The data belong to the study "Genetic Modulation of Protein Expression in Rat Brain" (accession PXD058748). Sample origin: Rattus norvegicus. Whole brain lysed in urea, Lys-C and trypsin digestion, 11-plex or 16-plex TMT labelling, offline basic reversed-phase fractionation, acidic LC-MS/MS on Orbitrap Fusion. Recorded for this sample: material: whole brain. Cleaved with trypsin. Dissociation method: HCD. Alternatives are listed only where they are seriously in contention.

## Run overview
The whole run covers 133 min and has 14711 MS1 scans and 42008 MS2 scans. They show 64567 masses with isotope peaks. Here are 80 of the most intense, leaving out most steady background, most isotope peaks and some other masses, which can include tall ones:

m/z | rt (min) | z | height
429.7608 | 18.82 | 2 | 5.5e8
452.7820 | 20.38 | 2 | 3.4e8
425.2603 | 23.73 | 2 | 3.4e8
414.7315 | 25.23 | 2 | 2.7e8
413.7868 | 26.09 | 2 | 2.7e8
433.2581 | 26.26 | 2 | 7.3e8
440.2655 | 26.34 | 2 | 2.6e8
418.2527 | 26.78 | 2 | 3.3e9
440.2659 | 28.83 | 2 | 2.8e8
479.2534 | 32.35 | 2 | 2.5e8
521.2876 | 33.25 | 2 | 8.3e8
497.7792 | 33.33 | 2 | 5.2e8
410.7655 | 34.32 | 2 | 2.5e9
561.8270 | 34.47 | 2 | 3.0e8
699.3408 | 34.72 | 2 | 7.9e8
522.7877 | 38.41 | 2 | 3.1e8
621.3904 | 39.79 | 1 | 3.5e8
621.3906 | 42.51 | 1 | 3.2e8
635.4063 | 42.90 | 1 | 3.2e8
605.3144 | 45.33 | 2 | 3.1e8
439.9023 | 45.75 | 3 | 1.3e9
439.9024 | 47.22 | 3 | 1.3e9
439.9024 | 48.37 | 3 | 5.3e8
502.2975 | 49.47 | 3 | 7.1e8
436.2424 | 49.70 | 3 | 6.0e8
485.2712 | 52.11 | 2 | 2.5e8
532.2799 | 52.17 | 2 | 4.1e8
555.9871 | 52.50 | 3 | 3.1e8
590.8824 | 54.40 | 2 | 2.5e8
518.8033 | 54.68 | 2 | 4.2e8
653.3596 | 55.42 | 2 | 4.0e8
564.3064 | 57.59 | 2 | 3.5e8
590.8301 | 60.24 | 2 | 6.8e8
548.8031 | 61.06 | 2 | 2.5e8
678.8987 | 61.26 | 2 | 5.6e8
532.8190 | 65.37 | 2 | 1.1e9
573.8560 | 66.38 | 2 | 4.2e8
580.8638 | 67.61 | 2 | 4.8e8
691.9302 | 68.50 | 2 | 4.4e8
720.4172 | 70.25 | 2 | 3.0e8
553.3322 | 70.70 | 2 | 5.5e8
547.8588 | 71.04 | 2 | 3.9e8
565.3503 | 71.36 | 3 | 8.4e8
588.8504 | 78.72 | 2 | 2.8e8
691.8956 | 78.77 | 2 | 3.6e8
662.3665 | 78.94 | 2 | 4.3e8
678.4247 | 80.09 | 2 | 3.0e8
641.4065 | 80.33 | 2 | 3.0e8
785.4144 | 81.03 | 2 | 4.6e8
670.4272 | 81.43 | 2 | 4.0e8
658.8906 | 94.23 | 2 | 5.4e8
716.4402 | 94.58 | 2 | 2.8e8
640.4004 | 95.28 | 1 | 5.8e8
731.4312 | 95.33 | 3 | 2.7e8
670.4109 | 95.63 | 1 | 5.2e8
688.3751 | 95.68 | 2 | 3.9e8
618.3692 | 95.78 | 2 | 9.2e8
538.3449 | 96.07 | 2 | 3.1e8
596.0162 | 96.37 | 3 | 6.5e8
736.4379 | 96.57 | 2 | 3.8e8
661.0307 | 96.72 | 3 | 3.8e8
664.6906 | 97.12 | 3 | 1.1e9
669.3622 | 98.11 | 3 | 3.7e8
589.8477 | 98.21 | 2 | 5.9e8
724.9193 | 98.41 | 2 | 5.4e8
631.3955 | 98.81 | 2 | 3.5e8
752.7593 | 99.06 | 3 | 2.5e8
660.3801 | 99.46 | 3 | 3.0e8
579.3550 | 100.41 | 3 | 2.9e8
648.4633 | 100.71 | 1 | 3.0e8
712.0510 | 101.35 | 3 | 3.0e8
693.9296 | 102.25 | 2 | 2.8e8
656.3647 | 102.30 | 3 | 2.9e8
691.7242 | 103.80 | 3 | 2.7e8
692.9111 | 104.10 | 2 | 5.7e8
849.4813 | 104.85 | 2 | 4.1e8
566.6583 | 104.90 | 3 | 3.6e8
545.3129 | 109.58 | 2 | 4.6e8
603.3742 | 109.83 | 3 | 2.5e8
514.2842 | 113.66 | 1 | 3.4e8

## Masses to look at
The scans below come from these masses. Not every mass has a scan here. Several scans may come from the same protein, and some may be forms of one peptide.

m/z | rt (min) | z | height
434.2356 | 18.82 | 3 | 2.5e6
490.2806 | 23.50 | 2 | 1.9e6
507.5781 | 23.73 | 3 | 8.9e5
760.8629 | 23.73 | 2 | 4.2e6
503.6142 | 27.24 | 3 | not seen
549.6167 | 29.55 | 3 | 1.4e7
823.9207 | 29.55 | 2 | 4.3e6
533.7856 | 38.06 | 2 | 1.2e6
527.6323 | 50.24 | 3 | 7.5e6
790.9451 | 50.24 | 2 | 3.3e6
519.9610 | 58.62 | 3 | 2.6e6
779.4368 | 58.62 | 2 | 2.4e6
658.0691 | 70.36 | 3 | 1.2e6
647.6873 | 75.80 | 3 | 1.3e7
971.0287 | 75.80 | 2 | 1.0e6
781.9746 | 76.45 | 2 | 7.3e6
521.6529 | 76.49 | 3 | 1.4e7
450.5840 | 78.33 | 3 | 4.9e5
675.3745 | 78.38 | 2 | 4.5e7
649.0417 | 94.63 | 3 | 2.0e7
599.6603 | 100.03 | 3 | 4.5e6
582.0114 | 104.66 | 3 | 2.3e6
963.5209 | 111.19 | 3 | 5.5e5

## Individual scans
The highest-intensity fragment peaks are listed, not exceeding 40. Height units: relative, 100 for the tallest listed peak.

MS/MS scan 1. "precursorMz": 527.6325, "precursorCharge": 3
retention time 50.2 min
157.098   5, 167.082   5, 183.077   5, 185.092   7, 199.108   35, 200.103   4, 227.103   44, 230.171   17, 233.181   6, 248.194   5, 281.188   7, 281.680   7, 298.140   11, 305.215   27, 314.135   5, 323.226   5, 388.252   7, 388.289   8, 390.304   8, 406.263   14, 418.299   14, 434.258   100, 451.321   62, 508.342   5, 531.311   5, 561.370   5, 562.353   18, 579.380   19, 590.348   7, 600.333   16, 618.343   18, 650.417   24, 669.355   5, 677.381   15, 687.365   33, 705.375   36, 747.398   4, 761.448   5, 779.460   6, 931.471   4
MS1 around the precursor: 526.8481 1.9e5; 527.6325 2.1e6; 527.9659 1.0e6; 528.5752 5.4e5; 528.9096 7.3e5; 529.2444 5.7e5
Explained peaks:
- y1 +K(tmtpro), 451.321
- y2 +Q, 579.380
- y3 +A, 650.417
- y4 +E, 779.460
- b1 +(tmtpro)-E, 434.258
- b2 +P, 531.311
- b3 +S, 618.343
- b4 +S, 705.375
- b6 +PE, 931.471
- y2-H2O, 561.370
- y2-NH3, 562.353
- y2-NH3 2+, 281.680
- y4-H2O, 761.448
- b3-H2O, 600.333
- b4-H2O, 687.365
- a1, 406.263
- a3, 590.348
- a4, 677.381
- int PS-CO, 157.098
- int PS-H2O, 167.082
- int PS, 185.092
- int PE-CO, 199.108
- int AQ, 200.103
- int PE, 227.103
- int PEA, 298.140
- int SPE, 314.135
- tag ion, 305.215
Best candidate: (tmtpro)-EPSSPEAQK(tmtpro) (confident, 99%)

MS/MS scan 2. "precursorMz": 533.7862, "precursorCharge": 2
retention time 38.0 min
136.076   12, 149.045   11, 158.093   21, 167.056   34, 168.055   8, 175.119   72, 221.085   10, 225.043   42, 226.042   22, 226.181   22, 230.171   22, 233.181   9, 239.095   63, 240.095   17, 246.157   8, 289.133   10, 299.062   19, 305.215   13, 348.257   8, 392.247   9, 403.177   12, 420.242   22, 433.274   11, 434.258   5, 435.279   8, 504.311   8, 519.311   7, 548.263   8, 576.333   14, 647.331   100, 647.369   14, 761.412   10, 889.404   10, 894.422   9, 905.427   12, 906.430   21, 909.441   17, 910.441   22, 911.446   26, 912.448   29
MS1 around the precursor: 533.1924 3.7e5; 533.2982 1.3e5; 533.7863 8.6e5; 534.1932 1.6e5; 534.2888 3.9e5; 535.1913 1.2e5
Explained peaks:
- y1 +R, 175.119
- y5, 548.263
- y6 +V, 647.331
- b1 +(tmtpro)-D, 420.242
- b2 +V, 519.311
- b3 +G, 576.333
- b4 +A, 647.369
- b5 +N, 761.412
- y1-NH3, 158.093
- y2-NH3, 289.133
- y3-NH3, 403.177
- a1, 392.247
- tag ion, 305.215
Best candidate: (tmtpro)-DVGANMR (confident, 99%)

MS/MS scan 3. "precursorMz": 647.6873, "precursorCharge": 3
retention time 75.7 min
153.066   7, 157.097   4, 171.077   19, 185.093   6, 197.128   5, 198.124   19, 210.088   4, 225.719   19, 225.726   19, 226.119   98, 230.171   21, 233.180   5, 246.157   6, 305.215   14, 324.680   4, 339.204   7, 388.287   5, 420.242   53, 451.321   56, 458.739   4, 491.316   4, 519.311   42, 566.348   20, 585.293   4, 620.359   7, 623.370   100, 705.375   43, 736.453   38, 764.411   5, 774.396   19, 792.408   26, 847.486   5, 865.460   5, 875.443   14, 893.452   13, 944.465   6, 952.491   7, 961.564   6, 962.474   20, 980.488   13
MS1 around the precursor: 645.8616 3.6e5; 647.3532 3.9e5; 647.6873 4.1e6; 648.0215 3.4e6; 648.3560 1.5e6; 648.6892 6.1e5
Explained peaks:
- y1 +K(tmtpro), 451.321
- y2 +D, 566.348
- y3 +G, 623.370
- y4 +I, 736.453
- y6 +PQ, 961.564
- b1 +(tmtpro)-D, 420.242
- b2 +V, 519.311
- b4 +EG, 705.375
- b5 +S, 792.408
- b6 +T, 893.452
- b7 +S, 980.488
- y5-NH3, 847.486
- b5-H2O, 774.396
- b6-H2O, 875.443
- b7-H2O, 962.474
- a2, 491.316
- a3, 620.359
- a5, 764.411
- a6, 865.460
- a7, 952.491
- int SP-CO, 157.097
- int SP, 185.093
- int PQ-CO, 198.124
- int PQ, 226.119
- int PQI, 339.204
- tag ion, 305.215
Best candidate: (tmtpro)-DVEGSTSPQIGDK(tmtpro) (confident, 99%)

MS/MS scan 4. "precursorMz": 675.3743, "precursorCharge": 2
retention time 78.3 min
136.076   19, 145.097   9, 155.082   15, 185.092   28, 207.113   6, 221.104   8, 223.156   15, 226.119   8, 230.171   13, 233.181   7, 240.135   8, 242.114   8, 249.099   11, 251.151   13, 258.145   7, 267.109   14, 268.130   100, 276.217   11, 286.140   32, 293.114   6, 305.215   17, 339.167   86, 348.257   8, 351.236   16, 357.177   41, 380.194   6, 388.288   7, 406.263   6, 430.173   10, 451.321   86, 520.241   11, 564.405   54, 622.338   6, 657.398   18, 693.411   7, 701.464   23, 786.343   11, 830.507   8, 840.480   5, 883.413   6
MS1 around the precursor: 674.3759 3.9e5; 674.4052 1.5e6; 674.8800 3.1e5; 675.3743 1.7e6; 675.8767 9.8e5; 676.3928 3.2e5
Explained peaks:
- y1 +K(tmtpro), 451.321
- y2 +L, 564.405
- y3 +H, 701.464
- y4 +E, 830.507
- b2 +(ac)-AA, 185.092
- b3 +T, 286.140
- b4 +A, 357.177
- b5 +Y, 520.241
- b7 +EH, 786.343
- b3-H2O, 268.130
- b4-H2O, 339.167
- a3, 258.145
- int HL-CO, 223.156
- int EH-H2O, 249.099
- int HL, 251.151
- int EH, 267.109
- int YE, 293.114
- int EHL, 380.194
- int YEH, 430.173
- immonium Y, 136.076
- tag ion, 305.215
Best candidate: (ac)-AATAYEHLK(tmtpro) (confident, 99%)

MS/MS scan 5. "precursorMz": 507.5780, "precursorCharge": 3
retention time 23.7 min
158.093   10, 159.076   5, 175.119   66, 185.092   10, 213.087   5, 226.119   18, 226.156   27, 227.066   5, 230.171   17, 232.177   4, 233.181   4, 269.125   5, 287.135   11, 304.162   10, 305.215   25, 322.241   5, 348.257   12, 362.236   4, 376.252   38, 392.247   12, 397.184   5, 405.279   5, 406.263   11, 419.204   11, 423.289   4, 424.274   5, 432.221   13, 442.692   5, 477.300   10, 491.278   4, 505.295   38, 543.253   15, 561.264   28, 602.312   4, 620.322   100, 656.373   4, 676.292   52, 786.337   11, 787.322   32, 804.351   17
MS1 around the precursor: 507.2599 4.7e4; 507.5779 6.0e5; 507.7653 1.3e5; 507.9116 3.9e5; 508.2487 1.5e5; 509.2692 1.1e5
Explained peaks:
- y1 +R, 175.119
- y2 +E, 304.162
- y3 +Q, 432.221
- y4 +E, 561.264
- y5 +D, 676.292
- y6 +Q, 804.351
- b1 +(tmtpro)-A, 376.252
- b2 +E, 505.295
- b3 +D, 620.322
- y1-NH3, 158.093
- y2-NH3, 287.135
- y4-H2O, 543.253
- y6-H2O, 786.337
- y6-NH3, 787.322
- y7-NH3 2+, 442.692
- b3-H2O, 602.312
- a1, 348.257
- a2, 477.300
- int DP-CO, 185.092
- int DP, 213.087
- int PQ, 226.119
- tag ion, 305.215
Best candidate: (tmtpro)-AEDPQDEQER (confident, 99%)

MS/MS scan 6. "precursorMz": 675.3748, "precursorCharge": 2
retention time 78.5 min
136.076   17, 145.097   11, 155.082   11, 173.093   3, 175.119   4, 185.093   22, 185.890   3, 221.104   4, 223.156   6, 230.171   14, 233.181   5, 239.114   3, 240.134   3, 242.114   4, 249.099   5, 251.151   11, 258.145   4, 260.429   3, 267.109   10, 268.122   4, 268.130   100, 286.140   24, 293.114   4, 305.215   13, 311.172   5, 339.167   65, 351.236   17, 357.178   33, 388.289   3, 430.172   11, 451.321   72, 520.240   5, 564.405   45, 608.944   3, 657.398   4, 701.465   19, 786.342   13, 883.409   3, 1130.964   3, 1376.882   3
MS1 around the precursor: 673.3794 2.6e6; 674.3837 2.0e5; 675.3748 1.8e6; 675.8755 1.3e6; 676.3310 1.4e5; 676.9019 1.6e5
Same precursor as scan 4 and at about the same time. Shared peaks include scan 4's b2, b3, b4, b5, b7, y1, y2 and y3.
Explained peaks:
- y1 +K(tmtpro), 451.321
- y2 +L, 564.405
- y3 +H, 701.465
- b2 +(ac)-AA, 185.093
- b3 +T, 286.140
- b4 +A, 357.178
- b5 +Y, 520.240
- b7 +EH, 786.342
- b3-H2O, 268.130
- b4-H2O, 339.167
- a3, 258.145
- int AT-CO, 145.097
- int AT-H2O, 155.082
- int AT, 173.093
- int HL-CO, 223.156
- int EH-CO, 239.114
- int EH-H2O, 249.099
- int HL, 251.151
- int EH, 267.109
- int YE, 293.114
- int YEH, 430.172
- immonium Y, 136.076
- tag ion, 305.215
Best candidate: (ac)-AATAYEHLK(tmtpro) (confident, 99%)

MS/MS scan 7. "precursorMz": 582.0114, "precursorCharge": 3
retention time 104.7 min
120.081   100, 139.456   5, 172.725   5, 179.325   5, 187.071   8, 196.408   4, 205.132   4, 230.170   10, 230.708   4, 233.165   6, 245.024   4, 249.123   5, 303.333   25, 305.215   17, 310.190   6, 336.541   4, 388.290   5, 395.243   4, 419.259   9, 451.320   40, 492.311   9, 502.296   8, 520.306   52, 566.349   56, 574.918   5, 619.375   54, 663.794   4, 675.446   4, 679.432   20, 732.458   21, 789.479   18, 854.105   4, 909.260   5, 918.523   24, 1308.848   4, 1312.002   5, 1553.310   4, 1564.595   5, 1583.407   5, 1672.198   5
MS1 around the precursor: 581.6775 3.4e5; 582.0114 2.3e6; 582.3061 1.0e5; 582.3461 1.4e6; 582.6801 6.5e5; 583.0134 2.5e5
Explained peaks:
- y1 +K(tmtpro), 451.320
- y2 +D, 566.349
- y3 +I, 679.432
- b1 +(tmtpro)-N, 419.259
- b2 +T, 520.306
- b3 +V, 619.375
- b4 +L, 732.458
- b5 +G, 789.479
- b6 +E, 918.523
- b2-H2O, 502.296
- a2, 492.311
- int GE, 187.071
- immonium F, 120.081
- tag ion, 305.215
Best candidate: (tmtpro)-NTVLGEFIDK(tmtpro) (confident, 99%)

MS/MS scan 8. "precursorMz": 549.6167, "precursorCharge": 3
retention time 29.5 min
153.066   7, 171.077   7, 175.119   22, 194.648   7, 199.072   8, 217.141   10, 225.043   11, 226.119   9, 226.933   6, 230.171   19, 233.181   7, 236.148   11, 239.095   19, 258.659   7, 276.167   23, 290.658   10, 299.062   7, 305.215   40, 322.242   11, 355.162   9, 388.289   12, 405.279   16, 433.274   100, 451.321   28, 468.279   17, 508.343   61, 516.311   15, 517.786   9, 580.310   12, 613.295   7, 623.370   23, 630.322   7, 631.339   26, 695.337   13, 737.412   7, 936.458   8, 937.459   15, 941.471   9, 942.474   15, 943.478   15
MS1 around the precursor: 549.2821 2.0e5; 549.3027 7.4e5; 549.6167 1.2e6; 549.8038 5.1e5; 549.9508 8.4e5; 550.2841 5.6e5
Explained peaks:
- y1 +K(tmtpro), 451.321
- y2 +G, 508.343
- y3 +D, 623.370
- y4 +N, 737.412
- b1 +(tmtpro)-Q, 433.274
- b2 +M(ox), 580.310
- b3 +D, 695.337
- b2-CH4SO, 516.311
- b3-CH4SO, 631.339
- a1, 405.279
- tag ion, 305.215
Best candidate: (tmtpro)-QM(ox)DTNNDGK(tmtpro) (confident, 99%)

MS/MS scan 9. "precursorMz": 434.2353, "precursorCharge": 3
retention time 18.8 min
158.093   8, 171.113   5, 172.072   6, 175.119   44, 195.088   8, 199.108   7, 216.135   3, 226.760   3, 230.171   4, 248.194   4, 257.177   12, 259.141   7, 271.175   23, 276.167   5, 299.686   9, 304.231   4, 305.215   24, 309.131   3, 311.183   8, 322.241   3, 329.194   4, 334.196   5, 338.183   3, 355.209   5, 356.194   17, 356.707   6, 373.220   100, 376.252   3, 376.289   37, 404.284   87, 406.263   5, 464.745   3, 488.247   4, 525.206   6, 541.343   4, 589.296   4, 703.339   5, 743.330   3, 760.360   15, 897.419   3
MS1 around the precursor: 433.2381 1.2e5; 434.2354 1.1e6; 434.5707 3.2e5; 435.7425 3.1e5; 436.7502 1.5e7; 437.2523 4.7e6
Explained peaks:
- y1 +R, 175.119
- y2 +T, 276.167
- y3 +P, 373.220
- y4 +D, 488.247
- y5 +T, 589.296
- y6 +N, 703.339
- y7 +G, 760.360
- y8 +H, 897.419
- b1 +(tmtpro)-V, 404.284
- b2 +H, 541.343
- b2 2+, 271.175
- b3 2+ +G, 299.686
- b4 2+ +N, 356.707
- b6 2+ +TD, 464.745
- y1-NH3, 158.093
- y2-NH3, 259.141
- y3-H2O, 355.209
- y3-NH3, 356.194
- y7-NH3, 743.330
- a1, 376.289
- int PT-CO, 171.113
- int GN, 172.072
- int HG, 195.088
- int PT, 199.108
- int HGN, 309.131
- tag ion, 305.215
Best candidate: (tmtpro)-VHGNTDPTR (confident, 99%)

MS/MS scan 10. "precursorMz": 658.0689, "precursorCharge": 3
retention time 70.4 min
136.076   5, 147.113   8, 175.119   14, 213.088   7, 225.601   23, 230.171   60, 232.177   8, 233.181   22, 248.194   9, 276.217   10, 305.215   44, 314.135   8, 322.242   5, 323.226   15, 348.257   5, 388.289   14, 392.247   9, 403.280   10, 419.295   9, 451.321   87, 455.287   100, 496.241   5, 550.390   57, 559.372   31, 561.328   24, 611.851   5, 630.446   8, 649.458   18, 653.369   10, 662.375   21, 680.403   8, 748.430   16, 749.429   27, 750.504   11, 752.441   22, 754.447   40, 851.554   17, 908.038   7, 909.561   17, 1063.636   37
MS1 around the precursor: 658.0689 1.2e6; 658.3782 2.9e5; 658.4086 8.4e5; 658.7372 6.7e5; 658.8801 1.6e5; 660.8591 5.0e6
Explained peaks:
- y1 +K(tmtpro), 451.321
- y2 +V, 550.390
- y3 +V, 649.458
- y4 +T, 750.504
- y5 +T, 851.554
- y7 +PD, 1063.636
- b3 +(tmtpro)-K(tmtpro)GD, 909.561
- b3 2+, 455.287
- b5 2+ +PD, 561.328
- b6 2+ +T, 611.851
- b7 2+ +T, 662.375
- b7-H2O 2+, 653.369
- b9-H2O 2+, 752.441
- int DP, 213.088
- int PDT, 314.135
- tag ion, 305.215
Best candidate: (tmtpro)-K(tmtpro)GDPDTTVVK(tmtpro) (confident, 99%)

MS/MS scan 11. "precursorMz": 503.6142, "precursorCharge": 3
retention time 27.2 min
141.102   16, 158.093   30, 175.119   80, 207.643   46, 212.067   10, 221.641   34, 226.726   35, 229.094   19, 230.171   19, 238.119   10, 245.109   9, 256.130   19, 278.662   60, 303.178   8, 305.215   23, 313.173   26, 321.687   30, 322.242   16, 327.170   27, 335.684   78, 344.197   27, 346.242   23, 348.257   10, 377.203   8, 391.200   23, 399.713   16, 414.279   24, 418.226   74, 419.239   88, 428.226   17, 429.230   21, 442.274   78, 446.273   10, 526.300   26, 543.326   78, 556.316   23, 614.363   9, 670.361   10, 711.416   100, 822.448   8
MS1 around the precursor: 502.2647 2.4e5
Explained peaks:
- y1 +R, 175.119
- y4 +GTL, 446.273
- y5 +P, 543.326
- y6 +A, 614.363
- y7 +P, 711.416
- b1 +(tmtpro)-H, 442.274
- b1 2+, 221.641
- b2 +N, 556.316
- b2 2+, 278.662
- b3 +N, 670.361
- b3 2+, 335.684
- b4 2+ +Q, 399.713
- y1-NH3, 158.093
- y5-NH3, 526.300
- y8-NH3, 822.448
- b3-NH3 2+, 327.170
- b4-NH3 2+, 391.200
- a1, 414.279
- int NN, 229.094
- int PGT-H2O, 238.119
- int PGT, 256.130
- tag ion, 305.215
Best candidate: (tmtpro)-HNNQPAPGTLR (confident, 99%)

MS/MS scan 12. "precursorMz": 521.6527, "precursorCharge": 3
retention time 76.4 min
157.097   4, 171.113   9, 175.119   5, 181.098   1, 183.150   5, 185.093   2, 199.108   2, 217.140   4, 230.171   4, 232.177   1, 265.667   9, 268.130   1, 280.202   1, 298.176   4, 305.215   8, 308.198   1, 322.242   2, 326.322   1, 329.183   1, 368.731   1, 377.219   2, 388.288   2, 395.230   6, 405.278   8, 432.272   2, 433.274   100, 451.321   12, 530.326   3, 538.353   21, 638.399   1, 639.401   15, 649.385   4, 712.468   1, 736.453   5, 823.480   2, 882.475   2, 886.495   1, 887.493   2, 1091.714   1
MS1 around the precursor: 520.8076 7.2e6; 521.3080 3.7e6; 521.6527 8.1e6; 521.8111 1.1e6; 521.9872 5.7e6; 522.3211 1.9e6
Explained peaks:
- y1 +K(tmtpro), 451.321
- y2 +S, 538.353
- y3 +T, 639.401
- y4 +P, 736.453
- y4 2+, 368.731
- y5 +S, 823.480
- b1 +(tmtpro)-Q, 433.274
- b2 +P, 530.326
- a1, 405.278
- int SP-CO, 157.097
- int PT-CO, 171.113
- int PT-H2O, 181.098
- int SP, 185.093
- int PT, 199.108
- int PIS, 298.176
- int PPI, 308.198
- int PPIS, 395.230
- tag ion, 305.215
Best candidate: (tmtpro)-QPPISPTSK(tmtpro) (confident, 99%)

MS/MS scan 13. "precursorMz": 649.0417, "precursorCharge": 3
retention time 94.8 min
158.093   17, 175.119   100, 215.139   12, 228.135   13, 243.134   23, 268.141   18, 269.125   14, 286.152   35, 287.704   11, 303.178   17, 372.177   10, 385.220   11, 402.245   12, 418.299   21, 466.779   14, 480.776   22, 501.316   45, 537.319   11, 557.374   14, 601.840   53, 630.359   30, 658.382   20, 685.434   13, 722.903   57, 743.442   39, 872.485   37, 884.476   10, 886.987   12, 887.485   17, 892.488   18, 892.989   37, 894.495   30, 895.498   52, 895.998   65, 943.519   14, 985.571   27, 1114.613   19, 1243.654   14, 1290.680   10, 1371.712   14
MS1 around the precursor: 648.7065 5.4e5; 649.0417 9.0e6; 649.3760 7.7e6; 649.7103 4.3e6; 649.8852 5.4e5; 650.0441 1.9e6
Explained peaks:
- y1 +R, 175.119
- y2 +Q, 303.178
- y3 +V, 402.245
- y4 +V, 501.316
- y5 +E, 630.359
- y6 +I, 743.442
- y7 +E, 872.485
- y8 +I, 985.571
- y9 +E, 1114.613
- y10 +E, 1243.654
- y11 +Q, 1371.712
- b1 +(tmtpro)-I, 418.299
- b2 2+ +R, 287.704
- b5 2+ +QEE, 480.776
- b6 2+ +I, 537.319
- b7 2+ +E, 601.840
- b8 2+ +I, 658.382
- b9 2+ +E, 722.903
- y1-NH3, 158.093
- y2-NH3, 286.152
- y3-NH3, 385.220
- b2-NH3, 557.374
- b3-NH3, 685.434
- b5-NH3, 943.519
- int EI-CO, 215.139
- int VQ, 228.135
- int EI, 243.134
- int EEI, 372.177
Best candidate: (tmtpro)-IRQEEIEIEVVQR (confident, 99%)

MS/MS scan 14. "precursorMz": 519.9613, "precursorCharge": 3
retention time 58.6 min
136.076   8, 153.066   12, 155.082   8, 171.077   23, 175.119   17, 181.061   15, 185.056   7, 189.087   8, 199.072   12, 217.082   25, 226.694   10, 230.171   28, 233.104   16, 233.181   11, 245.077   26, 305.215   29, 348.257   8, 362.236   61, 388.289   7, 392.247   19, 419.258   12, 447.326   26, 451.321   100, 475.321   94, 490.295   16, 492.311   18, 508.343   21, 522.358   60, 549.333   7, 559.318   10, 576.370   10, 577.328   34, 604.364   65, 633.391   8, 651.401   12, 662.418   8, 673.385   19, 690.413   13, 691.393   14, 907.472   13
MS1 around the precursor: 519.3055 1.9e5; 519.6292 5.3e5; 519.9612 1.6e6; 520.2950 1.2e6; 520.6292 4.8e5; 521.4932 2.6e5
Explained peaks:
- y1 +K(tmtpro), 451.321
- y2 +A, 522.358
- y3 +E, 651.401
- b1 +(tmtpro)-G, 362.236
- b2 +I, 475.321
- b3 +E, 604.364
- b4 +S, 691.393
- b6 +TD, 907.472
- y3-H2O, 633.391
- b4-H2O, 673.385
- a2, 447.326
- a3, 576.370
- int ST-H2O, 171.077
- int ST, 189.087
- int ES-H2O, 199.072
- int ES, 217.082
- int DE, 245.077
- tag ion, 305.215
Best candidate: (tmtpro)-GIESTDEAK(tmtpro) (confident, 99%)

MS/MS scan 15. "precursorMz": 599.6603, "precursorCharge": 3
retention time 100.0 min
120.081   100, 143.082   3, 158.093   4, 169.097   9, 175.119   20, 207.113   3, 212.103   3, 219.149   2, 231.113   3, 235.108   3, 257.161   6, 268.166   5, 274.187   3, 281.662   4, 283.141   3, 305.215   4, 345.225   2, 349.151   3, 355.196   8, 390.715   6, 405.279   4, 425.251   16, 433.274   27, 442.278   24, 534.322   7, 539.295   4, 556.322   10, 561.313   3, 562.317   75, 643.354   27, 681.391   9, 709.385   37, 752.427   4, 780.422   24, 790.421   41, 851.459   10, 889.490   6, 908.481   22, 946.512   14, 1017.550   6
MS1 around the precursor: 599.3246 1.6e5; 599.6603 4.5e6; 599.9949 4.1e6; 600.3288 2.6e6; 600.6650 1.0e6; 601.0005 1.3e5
Explained peaks:
- y1 +R, 175.119
- y3 +LG, 345.225
- y4 +P, 442.278
- y5 +N, 556.322
- y6 +S, 643.354
- b7, 1017.550
- y1-NH3, 158.093
- y4-NH3, 425.251
- y5-NH3, 539.295
- int PLG, 268.166
- tag ion, 305.215
Best candidate: (tmtpro)-DPVNSSLHSNPLGR (probable, 90%)

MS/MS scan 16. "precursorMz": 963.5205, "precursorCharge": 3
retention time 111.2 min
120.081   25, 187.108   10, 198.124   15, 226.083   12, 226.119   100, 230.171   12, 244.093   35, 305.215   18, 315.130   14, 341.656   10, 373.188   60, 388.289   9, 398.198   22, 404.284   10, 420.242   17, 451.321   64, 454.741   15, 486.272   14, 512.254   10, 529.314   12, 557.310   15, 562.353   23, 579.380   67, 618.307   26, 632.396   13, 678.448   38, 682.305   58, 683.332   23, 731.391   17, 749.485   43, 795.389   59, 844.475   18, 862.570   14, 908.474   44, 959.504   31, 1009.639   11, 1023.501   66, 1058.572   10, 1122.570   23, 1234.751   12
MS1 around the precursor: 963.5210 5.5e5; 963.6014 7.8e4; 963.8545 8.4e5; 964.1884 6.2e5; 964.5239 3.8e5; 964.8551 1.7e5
Explained peaks:
- y1 +K(tmtpro), 451.321
- y2 +Q, 579.380
- y3 +V, 678.448
- y4 +A, 749.485
- y5 +L, 862.570
- y6 +F, 1009.639
- y8 +PQ, 1234.751
- b1 +(tmtpro)-D, 420.242
- b3 +M(ox)D, 682.305
- b4 +L, 795.389
- b5 +I, 908.474
- b6 +D, 1023.501
- b7 +V, 1122.570
- y2-NH3, 562.353
- b3-CH4SO, 618.307
- b4-CH4SO, 731.391
- b5-CH4SO, 844.475
- b6-CH4SO, 959.504
- b7-CH4SO, 1058.572
- int PQ-CO, 198.124
- int NE-H2O, 226.083
- int PQ, 226.119
- int NE, 244.093
- int NEA, 315.130
- int PQF, 373.188
- int PQFL, 486.272
- int PQFLA, 557.310
- immonium F, 120.081
- tag ion, 305.215
Best candidate: (tmtpro)-DM(ox)DLIDVNEAFAPQFLAVQK(tmtpro) (confident, 99%)

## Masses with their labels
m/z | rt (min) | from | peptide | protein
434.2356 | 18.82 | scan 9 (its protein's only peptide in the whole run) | (tmtpro)-VHGNTDPTR | Tssc4 (rests on one peptide)
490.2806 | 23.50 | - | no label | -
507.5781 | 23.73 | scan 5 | (tmtpro)-AEDPQDEQER | Ank2
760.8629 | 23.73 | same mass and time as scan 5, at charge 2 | (tmtpro)-AEDPQDEQER | Ank2
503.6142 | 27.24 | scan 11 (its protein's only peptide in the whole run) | (tmtpro)-HNNQPAPGTLR | Secisbp2l (rests on one peptide)
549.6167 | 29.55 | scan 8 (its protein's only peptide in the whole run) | (tmtpro)-QM(ox)DTNNDGK(tmtpro) | Hpca (or a close relative) (rests on one peptide)
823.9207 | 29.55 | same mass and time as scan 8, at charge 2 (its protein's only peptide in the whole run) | (tmtpro)-QM(ox)DTNNDGK(tmtpro) | Hpca (or a close relative) (rests on one peptide)
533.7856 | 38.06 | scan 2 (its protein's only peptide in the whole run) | (tmtpro)-DVGANMR | Tmcc2 (rests on one peptide)
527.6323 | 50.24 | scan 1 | (tmtpro)-EPSSPEAQK(tmtpro) | Fbxo41
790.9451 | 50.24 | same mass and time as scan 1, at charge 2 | (tmtpro)-EPSSPEAQK(tmtpro) | Fbxo41
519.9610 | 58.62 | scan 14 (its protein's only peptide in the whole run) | (tmtpro)-GIESTDEAK(tmtpro) | Cog4 (rests on one peptide)
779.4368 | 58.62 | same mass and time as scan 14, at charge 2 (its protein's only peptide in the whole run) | (tmtpro)-GIESTDEAK(tmtpro) | Cog4 (rests on one peptide)
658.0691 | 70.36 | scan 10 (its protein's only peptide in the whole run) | (tmtpro)-K(tmtpro)GDPDTTVVK(tmtpro) | Top2b (rests on one peptide)
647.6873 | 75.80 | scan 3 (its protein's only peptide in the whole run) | (tmtpro)-DVEGSTSPQIGDK(tmtpro) | Csde1 (rests on one peptide)
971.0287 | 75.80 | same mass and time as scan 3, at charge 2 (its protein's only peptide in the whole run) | (tmtpro)-DVEGSTSPQIGDK(tmtpro) | Csde1 (rests on one peptide)
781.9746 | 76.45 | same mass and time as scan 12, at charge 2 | (tmtpro)-QPPISPTSK(tmtpro) | Ank2
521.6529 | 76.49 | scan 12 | (tmtpro)-QPPISPTSK(tmtpro) | Ank2
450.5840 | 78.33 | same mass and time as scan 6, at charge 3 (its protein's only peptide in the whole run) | (ac)-AATAYEHLK(tmtpro) | Sacm1l (rests on one peptide)
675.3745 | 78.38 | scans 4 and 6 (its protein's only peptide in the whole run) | (ac)-AATAYEHLK(tmtpro) | Sacm1l (rests on one peptide)
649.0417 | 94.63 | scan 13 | (tmtpro)-IRQEEIEIEVVQR | Flot2
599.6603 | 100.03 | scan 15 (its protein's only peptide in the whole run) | (tmtpro)-DPVNSSLHSNPLGR | RNA-directed DNA polymerase (A0A9K3Y870) (rests on one peptide)
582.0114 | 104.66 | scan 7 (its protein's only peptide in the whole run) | (tmtpro)-NTVLGEFIDK(tmtpro) | Phospho2 (rests on one peptide)
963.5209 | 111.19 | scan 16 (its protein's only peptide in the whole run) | (tmtpro)-DM(ox)DLIDVNEAFAPQFLAVQK(tmtpro) | Acaa2 (rests on one peptide)

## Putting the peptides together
- Scans 5 and 12: 2 peptides of Ankyrin 2 (Ank2, A0A0G2KAS9). These scans cover residues 1980-1988 and 3566-3575 of its 4013 residues.